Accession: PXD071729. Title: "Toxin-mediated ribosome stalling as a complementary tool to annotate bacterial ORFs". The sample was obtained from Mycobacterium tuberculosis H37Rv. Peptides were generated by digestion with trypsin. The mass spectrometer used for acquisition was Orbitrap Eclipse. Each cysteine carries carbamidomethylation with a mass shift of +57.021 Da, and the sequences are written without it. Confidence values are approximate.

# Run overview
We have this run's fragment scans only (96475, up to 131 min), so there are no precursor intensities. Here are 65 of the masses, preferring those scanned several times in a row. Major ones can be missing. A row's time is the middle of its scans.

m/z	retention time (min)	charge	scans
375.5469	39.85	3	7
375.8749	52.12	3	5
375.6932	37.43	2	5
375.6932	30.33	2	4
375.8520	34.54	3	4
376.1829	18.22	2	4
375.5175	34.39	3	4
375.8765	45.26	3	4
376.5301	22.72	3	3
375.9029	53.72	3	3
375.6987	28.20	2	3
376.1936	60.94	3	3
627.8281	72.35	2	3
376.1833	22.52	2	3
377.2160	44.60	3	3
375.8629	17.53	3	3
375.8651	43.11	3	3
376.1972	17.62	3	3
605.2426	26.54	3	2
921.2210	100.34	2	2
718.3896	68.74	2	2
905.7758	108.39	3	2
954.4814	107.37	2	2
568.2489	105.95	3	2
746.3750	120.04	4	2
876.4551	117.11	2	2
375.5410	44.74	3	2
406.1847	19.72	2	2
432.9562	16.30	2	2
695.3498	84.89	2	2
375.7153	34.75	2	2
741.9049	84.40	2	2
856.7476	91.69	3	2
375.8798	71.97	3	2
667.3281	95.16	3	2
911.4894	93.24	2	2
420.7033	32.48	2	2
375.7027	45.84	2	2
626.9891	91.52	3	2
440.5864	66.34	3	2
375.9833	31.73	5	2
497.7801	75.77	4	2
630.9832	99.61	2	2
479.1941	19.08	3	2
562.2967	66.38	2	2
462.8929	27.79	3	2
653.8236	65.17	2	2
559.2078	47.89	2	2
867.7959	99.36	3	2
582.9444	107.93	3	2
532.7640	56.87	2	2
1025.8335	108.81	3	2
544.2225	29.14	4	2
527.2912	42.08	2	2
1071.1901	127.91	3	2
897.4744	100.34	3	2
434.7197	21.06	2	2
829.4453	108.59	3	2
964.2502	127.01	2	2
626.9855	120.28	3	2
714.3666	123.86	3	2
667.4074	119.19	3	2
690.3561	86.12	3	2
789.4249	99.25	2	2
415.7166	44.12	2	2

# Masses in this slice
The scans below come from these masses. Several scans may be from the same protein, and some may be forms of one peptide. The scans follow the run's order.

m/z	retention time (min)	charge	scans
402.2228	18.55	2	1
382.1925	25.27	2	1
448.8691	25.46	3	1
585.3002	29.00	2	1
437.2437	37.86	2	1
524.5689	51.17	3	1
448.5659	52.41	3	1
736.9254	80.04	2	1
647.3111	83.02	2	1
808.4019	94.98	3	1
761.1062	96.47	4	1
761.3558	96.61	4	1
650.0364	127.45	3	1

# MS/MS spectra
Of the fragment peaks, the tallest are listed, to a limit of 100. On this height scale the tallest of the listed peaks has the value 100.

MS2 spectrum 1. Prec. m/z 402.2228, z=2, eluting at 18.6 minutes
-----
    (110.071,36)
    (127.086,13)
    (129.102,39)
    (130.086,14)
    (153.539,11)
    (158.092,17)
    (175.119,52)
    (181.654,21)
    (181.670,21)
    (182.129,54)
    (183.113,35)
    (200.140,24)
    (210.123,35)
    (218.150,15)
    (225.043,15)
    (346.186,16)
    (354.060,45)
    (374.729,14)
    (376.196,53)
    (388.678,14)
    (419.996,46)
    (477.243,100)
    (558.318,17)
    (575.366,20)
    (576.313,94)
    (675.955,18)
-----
Rank 1: QVVTGSGR (0.90)
Protein: Pup deamidase/depupylase (dop, P9WNU9)
Peaks accounted for:
y_1-NH3 158.092
y_1 175.119
a_2 200.140
b_2-H2O 210.123
y_4 376.196
y_5 477.243
y_6 576.313

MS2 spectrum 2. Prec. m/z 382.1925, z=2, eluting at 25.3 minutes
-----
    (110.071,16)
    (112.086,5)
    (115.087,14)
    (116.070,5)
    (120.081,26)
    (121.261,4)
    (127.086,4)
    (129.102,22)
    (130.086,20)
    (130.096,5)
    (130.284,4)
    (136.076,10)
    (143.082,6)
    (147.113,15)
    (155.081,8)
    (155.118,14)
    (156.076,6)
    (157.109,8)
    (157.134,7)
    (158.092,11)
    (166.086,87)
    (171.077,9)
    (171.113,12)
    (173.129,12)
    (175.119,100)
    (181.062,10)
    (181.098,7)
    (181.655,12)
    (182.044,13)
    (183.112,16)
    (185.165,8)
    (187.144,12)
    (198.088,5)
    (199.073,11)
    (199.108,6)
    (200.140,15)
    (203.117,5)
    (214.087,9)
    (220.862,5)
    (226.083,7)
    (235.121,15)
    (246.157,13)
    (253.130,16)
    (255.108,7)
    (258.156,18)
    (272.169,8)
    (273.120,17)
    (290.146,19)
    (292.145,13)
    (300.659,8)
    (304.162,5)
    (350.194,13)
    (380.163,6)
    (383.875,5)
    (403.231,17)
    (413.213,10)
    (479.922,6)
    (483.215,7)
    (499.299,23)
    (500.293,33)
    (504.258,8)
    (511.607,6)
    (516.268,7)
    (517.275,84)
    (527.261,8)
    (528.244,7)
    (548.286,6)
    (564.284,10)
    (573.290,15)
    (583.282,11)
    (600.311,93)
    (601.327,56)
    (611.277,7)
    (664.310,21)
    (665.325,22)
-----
Rank 1: VM[+15.9949]EAAAR (0.95)
Protein: Pup deamidase/depupylase (dop, P9WNU9)
Peaks accounted for:
Imm-R-NH3 112.086
y_1-H2O 157.109
y_1-NH3 158.092
y_1 175.119
b_2-CH4SO 183.112
y_2 246.157
precursor-CH4SO++ 350.194
y_5 517.275
y_6-CH4SO 600.311
y_6 664.310

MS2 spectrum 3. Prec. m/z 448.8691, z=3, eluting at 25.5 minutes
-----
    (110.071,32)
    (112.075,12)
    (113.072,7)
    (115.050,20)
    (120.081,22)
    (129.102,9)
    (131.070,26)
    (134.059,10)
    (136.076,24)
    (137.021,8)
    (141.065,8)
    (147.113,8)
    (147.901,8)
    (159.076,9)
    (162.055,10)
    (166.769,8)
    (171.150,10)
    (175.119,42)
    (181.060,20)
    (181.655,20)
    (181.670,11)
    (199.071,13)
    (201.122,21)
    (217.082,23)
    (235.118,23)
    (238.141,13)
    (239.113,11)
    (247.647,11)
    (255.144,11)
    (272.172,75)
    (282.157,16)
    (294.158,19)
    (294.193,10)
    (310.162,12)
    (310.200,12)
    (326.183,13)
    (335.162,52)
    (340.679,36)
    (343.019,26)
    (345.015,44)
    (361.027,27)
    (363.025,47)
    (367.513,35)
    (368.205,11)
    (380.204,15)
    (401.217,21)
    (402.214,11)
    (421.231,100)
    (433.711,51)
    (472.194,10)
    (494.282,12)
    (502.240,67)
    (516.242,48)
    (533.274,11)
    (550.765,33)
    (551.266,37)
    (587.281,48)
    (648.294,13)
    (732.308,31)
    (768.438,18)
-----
Rank 1: DEPHADADRYR (0.99)
Protein: Pup deamidase/depupylase (dop, P9WNU9)
Peaks accounted for:
Imm-H 110.071
Imm-Y 136.076
y_1 175.119
a_2 217.082
y_3++ 247.647
y_8+++ 335.162
y_5++ 340.679
y_9+++ 367.513
y_7++ 433.711
y_3 494.282
y_8++ 502.240
y_9++ 550.765
y_9++ iso1 551.266

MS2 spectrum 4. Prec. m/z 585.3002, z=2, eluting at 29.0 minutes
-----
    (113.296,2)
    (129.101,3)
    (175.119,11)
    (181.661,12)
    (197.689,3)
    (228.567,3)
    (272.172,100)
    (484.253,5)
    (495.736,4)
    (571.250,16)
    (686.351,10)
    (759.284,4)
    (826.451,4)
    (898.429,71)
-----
Rank 1: LVDSRDPDPR (0.65) / other (0.35)
Protein: Pup deamidase/depupylase (dop, P9WNU9), if the peptide is right
Peaks accounted for:
y_1 175.119
y_2 272.172
y_4 484.253
b_6 686.351
b_8 898.429

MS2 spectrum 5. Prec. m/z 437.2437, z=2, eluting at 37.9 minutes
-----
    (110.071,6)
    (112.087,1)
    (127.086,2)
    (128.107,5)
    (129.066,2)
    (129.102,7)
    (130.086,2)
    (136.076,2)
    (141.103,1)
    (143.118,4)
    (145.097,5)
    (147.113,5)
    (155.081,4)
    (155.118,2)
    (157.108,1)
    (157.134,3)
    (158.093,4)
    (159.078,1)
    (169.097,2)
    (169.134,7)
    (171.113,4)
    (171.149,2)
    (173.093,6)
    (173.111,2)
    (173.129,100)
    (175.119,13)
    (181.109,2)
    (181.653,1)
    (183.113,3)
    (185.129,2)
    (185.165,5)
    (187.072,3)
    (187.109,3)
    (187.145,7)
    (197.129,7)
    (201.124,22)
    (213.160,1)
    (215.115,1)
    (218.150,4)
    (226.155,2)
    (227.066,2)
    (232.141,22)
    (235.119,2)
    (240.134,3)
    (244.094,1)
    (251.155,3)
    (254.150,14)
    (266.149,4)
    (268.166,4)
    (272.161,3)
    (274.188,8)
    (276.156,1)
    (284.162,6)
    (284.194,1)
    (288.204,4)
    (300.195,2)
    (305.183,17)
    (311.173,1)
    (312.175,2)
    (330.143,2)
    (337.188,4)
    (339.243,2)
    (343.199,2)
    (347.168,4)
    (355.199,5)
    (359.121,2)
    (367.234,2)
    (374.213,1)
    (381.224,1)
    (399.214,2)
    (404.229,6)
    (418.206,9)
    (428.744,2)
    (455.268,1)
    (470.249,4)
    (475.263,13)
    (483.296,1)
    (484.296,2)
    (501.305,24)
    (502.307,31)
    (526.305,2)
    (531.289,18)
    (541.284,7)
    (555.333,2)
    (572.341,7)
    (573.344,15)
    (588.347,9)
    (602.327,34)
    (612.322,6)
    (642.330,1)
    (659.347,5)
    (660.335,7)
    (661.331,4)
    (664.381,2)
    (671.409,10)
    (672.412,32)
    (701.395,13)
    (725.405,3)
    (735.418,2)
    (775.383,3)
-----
Rank 1: ATVALADGR (0.99)
Protein: Pup deamidase/depupylase (dop, P9WNU9)
Peaks accounted for:
Imm-R-NH3 112.087
a_2 145.097
b_2-H2O 155.081
y_1-H2O 157.108
y_1-NH3 158.093
b_2 173.093
y_1 175.119
y_2-NH3 215.115
y_2 232.141
ADG internal 244.094
b_3-H2O 254.150
y_5++ 266.149
b_3 272.161
y_3-NH3 330.143
b_4 343.199
y_3 347.168
y_4 418.206
y_5 531.289
y_6 602.327
y_7 701.395
Another precursor seems to contribute: TVVAPVSAK, charge 2, m/z 436.27; its peaks: y_1 147.113, b_2 201.124, y_2 218.150, y_3 305.183, y_5 501.305, y_6 572.341, y_7 671.409

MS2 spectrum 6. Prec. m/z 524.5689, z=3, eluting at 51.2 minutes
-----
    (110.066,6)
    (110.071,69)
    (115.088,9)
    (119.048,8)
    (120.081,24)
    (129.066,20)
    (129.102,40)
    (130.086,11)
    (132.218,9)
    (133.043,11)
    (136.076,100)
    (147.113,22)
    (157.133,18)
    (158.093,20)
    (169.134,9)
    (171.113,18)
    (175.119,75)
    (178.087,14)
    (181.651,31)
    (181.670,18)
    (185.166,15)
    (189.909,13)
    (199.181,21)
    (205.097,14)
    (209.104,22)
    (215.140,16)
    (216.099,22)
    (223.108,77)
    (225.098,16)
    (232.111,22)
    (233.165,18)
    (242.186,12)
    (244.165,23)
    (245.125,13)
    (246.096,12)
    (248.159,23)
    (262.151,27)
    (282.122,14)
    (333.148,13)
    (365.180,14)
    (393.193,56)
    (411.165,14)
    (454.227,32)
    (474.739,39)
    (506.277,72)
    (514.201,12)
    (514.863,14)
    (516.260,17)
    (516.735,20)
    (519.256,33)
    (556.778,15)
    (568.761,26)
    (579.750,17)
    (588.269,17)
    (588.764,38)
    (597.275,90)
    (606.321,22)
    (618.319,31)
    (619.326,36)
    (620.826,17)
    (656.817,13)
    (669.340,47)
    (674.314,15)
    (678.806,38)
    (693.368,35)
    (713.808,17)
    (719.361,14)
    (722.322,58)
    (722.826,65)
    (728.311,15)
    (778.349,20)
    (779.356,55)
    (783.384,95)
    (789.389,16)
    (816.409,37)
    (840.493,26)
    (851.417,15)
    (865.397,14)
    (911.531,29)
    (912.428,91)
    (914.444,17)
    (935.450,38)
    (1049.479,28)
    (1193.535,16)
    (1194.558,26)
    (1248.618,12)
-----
Rank 1: GASYGSHENYLMSR (0.99)
Protein: Pup deamidase/depupylase (dop, P9WNU9)
Peaks accounted for:
Imm-H 110.071
b_2 129.066
Imm-Y 136.076
y_1-NH3 158.093
y_1 175.119
b_3 216.099
SH internal 225.098
y_2-NH3 245.125
y_2 262.151
GSH internal 282.122
y_3 393.193
GSHE internal 411.165
y_4 506.277
y_8-NH3++ 516.735
y_9++ 568.761
y_10-H2O++ 588.269
y_10-NH3++ 588.764
y_10++ 597.275
y_5 669.340
y_11++ 678.806
y_12-NH3++ 713.808
y_12++ 722.322
y_12++ iso1 722.826
y_6 783.384
y_7 912.428
y_8 1049.479
y_10 1193.535

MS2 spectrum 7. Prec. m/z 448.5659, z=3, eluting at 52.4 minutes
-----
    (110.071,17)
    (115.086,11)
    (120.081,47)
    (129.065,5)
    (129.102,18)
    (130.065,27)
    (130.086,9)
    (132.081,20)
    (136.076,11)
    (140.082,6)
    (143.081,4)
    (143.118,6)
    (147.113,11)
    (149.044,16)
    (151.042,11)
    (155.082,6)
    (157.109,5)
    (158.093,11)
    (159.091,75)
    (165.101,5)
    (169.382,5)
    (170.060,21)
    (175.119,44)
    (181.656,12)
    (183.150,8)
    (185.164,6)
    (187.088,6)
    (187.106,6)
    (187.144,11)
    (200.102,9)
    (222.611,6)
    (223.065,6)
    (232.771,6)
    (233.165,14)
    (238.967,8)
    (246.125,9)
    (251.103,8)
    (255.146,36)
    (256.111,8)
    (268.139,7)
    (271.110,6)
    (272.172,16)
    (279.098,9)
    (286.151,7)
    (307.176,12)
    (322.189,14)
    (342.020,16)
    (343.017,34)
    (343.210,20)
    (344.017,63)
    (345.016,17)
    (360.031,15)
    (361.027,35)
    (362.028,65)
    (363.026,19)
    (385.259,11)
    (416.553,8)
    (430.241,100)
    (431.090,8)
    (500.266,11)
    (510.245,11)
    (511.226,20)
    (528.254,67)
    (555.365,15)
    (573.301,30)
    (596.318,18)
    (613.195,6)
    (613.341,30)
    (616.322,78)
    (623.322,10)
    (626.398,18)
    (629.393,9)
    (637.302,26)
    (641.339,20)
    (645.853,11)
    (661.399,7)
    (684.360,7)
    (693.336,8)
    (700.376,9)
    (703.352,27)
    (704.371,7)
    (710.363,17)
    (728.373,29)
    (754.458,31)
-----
Rank 1: QRENLSWSAPR (0.99)
Protein: Pup deamidase/depupylase (dop, P9WNU9)
Peaks accounted for:
y_1-H2O 157.109
y_1-NH3 158.093
Imm-W 159.091
y_1 175.119
y_2-NH3 255.146
b_2-NH3 268.139
y_2 272.172
y_3 343.210
y_4 430.241
b_4-H2O 510.245
b_4-NH3 511.226
b_4 528.254
a_5 613.341
y_5 616.322
b_5-H2O 623.322
b_5 641.339
a_6 700.376
y_6 703.352
b_6-H2O 710.363
b_6 728.373
Another precursor seems to contribute: AAGAAGIPIR, charge 2, m/z 448.77; its peaks: b_2 143.081, b_3 200.102, y_3 385.259, y_5 555.365, y_6 626.398, y_8 754.458

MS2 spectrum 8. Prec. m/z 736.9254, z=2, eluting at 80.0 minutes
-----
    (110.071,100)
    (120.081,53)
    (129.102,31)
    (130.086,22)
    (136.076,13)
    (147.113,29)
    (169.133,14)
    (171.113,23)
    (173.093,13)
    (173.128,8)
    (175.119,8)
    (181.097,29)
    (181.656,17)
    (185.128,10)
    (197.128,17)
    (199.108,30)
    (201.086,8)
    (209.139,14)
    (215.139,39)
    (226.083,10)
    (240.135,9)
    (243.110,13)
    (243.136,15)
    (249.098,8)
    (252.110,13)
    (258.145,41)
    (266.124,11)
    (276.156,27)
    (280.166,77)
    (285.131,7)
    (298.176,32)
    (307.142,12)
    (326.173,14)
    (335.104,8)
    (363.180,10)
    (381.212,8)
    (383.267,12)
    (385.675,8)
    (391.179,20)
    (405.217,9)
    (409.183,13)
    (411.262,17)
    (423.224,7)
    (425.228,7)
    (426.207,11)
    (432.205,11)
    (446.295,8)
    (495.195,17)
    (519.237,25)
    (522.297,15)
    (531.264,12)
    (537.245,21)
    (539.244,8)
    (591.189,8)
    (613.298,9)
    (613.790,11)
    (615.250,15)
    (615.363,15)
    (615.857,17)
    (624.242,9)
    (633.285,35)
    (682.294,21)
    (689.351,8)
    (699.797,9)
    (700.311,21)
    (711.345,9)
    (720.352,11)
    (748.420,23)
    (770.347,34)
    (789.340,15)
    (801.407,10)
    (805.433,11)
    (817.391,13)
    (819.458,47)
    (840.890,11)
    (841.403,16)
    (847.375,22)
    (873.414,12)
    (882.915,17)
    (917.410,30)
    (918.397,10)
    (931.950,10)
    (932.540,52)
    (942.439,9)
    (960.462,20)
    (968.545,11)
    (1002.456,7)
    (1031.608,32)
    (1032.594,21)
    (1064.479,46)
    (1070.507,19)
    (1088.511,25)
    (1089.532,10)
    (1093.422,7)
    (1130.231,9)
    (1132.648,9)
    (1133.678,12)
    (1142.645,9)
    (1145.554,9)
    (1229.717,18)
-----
Rank 1: not identified
Several fragments fit a peptide of similar m/z: EAAHQYFLQHVNQNTVFFHNQDEK, charge 4, m/z 736.85; its peaks: y_1 147.113, b_2 201.086, y_2 276.156, b_4 409.183, b_5 537.245, y_5 633.285, y_6 770.347, b_7 847.375, y_7 917.410, b_8 960.462, y_8 1064.479, b_9 1088.511

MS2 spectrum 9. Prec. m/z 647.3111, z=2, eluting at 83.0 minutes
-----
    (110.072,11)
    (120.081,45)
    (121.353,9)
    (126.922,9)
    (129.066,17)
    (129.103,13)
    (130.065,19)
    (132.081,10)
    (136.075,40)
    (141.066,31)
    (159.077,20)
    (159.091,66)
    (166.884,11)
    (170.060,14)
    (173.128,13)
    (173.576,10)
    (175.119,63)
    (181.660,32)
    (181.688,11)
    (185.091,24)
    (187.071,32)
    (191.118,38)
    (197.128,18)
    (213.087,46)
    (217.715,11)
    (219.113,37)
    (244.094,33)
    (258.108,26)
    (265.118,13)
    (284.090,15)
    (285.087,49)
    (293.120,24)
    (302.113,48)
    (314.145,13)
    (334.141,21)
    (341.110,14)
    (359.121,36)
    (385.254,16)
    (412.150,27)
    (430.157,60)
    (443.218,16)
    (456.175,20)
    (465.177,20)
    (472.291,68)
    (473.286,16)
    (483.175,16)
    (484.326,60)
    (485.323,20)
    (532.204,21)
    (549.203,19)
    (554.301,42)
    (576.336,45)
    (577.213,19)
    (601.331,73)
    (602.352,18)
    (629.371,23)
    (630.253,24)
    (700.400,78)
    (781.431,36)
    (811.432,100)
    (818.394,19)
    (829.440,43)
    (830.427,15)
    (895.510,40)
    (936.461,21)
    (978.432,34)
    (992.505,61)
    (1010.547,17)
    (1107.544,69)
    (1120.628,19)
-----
Rank 1: WDYEVESPLR (0.99)
Protein: Pup deamidase/depupylase (dop, P9WNU9)
Peaks accounted for:
Imm-Y 136.075
Imm-W 159.091
y_1 175.119
b_2 302.113
y_3 385.254
b_3 465.177
y_4 472.291
y_5 601.331
y_6 700.400
y_7-H2O 811.432
y_7 829.440
y_8 992.505
y_9 1107.544

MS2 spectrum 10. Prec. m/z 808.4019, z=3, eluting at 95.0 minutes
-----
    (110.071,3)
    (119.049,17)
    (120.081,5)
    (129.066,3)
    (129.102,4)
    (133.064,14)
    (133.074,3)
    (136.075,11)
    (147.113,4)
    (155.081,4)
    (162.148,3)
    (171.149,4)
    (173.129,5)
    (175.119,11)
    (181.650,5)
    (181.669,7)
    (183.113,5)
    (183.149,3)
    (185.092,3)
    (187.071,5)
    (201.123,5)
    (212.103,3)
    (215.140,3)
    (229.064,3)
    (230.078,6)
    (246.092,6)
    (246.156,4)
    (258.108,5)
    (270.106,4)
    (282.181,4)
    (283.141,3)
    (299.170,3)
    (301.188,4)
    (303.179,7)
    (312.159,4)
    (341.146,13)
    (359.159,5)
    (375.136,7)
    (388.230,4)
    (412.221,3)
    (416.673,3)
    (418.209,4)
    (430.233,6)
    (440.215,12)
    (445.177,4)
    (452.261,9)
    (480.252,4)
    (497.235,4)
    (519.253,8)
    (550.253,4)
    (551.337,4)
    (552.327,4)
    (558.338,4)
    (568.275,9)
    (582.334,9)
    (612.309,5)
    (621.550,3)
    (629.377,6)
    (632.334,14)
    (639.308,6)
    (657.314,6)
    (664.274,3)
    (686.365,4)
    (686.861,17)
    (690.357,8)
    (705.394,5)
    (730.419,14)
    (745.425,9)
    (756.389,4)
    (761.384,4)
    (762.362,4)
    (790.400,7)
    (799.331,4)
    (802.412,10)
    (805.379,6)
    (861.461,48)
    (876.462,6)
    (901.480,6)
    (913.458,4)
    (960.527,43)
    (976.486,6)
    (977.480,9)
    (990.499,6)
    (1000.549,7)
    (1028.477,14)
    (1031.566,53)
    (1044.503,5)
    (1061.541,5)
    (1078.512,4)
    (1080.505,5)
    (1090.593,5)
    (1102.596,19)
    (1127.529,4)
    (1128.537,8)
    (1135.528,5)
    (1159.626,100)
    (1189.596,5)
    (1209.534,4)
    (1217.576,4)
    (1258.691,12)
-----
Rank 1: SAGPPPVVDADEVGAANMILTN[+0.9840]GAR (0.90)
Protein: Pup deamidase/depupylase (dop, P9WNU9)
Peaks accounted for:
y_1 175.119
y_2 246.156
y_3 303.179
y_4 418.209
y_5 519.253
y_6 632.334
b_8 705.394
y_7 745.425
y_8 876.462
y_9 990.499
y_10-NH3 1044.503
y_10 1061.541
b_12 1135.528
y_12 1189.596

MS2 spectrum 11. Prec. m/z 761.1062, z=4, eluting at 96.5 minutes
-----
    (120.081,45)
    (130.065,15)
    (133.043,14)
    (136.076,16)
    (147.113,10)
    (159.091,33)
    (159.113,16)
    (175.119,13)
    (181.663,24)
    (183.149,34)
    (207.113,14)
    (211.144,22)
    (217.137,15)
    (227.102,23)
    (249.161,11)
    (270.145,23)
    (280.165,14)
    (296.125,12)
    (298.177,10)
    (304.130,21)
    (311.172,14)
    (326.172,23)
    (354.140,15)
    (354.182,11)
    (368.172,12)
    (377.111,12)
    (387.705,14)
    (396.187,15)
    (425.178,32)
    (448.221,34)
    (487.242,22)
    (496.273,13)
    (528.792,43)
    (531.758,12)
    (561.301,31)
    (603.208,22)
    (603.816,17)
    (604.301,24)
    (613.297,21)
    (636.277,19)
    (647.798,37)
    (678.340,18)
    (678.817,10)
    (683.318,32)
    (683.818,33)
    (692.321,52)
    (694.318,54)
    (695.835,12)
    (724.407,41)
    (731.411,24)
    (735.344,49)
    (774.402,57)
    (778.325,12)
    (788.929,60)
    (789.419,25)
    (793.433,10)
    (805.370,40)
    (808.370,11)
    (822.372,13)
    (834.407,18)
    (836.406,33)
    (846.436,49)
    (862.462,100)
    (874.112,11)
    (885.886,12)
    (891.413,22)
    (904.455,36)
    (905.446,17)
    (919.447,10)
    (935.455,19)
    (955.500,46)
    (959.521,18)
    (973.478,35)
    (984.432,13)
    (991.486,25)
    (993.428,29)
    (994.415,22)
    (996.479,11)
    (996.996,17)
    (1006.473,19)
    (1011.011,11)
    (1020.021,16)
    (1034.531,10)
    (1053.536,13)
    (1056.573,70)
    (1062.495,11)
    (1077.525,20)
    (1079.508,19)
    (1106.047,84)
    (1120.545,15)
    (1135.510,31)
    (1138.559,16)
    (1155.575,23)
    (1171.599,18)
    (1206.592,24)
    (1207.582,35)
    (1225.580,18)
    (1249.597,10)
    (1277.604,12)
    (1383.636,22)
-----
Rank 1: LYVDHAHPEYSAPECTDPLDAVIWDK (0.99)
Protein: Pup deamidase/depupylase (dop, P9WNU9)
Peaks accounted for:
Imm-C(cam) 133.043
Imm-Y 136.076
y_1 147.113
Imm-W 159.091
a_2 249.161
DPL internal 326.172
CTD internal 377.111
y_3 448.221
y_9++ 528.792
b_9++ 531.758
y_4 561.301
PECTD internal 603.208
b_11-H2O++ 647.798
b_12-H2O++ 683.318
b_12-H2O++ iso1 683.818
b_12++ 692.321
y_6 731.411
b_14++ 805.370
b_7 836.406
y_7 846.436
y_8 959.521
b_17++ 993.428
y_9 1056.573
b_9 1062.495
y_10 1171.599
b_10 1225.580
b_12 1383.636
Another precursor seems to contribute: DTHAPNVVGDEWFEGLRPHLPTTGEAAK, charge 4, m/z 761.88; its peaks: b_3 354.140, b_4 425.178, b_6 636.277, b_7 735.344, y_8 774.402, b_8 834.407, b_11 1135.510

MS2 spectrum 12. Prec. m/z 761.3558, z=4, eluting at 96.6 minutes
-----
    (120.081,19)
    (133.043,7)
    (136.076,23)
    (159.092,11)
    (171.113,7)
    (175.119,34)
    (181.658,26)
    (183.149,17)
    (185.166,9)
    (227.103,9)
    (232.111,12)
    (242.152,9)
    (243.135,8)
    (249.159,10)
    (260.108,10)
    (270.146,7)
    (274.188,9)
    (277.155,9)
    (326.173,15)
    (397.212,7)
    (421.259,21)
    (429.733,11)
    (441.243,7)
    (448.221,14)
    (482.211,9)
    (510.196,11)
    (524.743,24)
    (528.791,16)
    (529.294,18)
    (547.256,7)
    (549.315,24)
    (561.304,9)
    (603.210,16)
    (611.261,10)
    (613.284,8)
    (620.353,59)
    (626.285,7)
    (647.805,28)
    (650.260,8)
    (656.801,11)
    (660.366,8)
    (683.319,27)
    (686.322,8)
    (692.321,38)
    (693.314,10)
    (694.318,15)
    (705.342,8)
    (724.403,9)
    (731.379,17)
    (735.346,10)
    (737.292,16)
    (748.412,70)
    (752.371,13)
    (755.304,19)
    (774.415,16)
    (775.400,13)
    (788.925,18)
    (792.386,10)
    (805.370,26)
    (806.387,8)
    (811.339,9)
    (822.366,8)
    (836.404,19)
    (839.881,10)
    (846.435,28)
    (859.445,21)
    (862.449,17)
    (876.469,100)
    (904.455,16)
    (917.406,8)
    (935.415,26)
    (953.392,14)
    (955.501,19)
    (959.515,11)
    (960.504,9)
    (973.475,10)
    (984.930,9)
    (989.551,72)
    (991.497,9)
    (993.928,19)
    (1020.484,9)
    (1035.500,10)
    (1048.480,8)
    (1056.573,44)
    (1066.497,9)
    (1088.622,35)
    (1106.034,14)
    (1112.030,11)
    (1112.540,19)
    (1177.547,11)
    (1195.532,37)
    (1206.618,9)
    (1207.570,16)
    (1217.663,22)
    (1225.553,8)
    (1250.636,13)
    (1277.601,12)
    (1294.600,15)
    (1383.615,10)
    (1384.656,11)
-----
Rank 1: LYVDHAHPEYSAPECTDPLDAVIWDK picked at isotope +1 (0.98)
Protein: Pup deamidase/depupylase (dop, P9WNU9)
Peaks accounted for:
Imm-C(cam) 133.043
Imm-Y 136.076
Imm-W 159.092
a_2 249.159
b_2 277.155
DPL internal 326.173
y_3 448.221
y_9++ 528.791
y_9++ iso1 529.294
y_4 561.304
PECTD internal 603.210
b_10++ 613.284
b_11-H2O++ 647.805
b_11++ 656.801
y_5 660.366
b_12-H2O++ 683.319
b_12++ 692.321
b_14++ 805.370
b_7 836.404
y_7 846.435
y_8 959.515
y_9 1056.573
y_21++ 1207.570
b_10 1225.553
b_11-H2O 1294.600
b_12 1383.615

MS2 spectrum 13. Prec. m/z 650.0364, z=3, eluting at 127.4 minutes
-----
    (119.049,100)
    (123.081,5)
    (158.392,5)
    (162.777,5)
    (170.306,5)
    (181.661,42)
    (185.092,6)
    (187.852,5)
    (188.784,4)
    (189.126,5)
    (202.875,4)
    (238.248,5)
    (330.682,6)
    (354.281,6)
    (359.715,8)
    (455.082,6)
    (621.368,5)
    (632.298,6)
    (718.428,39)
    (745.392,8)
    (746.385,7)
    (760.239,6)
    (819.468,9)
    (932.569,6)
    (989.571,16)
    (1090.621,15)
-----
Rank 1: QTPFSAIITGLTPFLVSR (0.90)
Protein: Pup deamidase/depupylase (dop, P9WNU9)
Peaks accounted for:
y_6++ 359.715
y_5 621.368
b_6 632.298
y_6 718.428
b_7 745.392
y_7 819.468
y_9 989.571
y_10 1090.621

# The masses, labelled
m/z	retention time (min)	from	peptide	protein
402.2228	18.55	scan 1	QVVTGSGR	dop
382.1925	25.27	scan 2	VM[+15.9949]EAAAR	dop
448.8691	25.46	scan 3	DEPHADADRYR	dop
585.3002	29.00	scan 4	LVDSRDPDPR (uncertain)	dop, if the peptide is right
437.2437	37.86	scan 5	ATVALADGR	dop
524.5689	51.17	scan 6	GASYGSHENYLMSR	dop
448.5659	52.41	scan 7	QRENLSWSAPR	dop
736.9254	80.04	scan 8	unassigned	-
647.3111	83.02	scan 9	WDYEVESPLR	dop
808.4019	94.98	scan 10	SAGPPPVVDADEVGAANMILTN[+0.9840]GAR	dop
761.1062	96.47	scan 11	LYVDHAHPEYSAPECTDPLDAVIWDK	dop
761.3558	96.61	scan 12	LYVDHAHPEYSAPECTDPLDAVIWDK picked at isotope +1	dop
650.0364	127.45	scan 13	QTPFSAIITGLTPFLVSR	dop

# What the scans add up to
- Scans 1, 2, 3, 5, 6, 7, 9, 10, 11, 12 and 13: 10 peptides of Pup deamidase/depupylase (dop, P9WNU9). These scans cover residues 48-57, 67-117, 122-128, 150-189, 229-239, 302-310 and 377-387 of its 505 residues. Scan 4 may belong here too.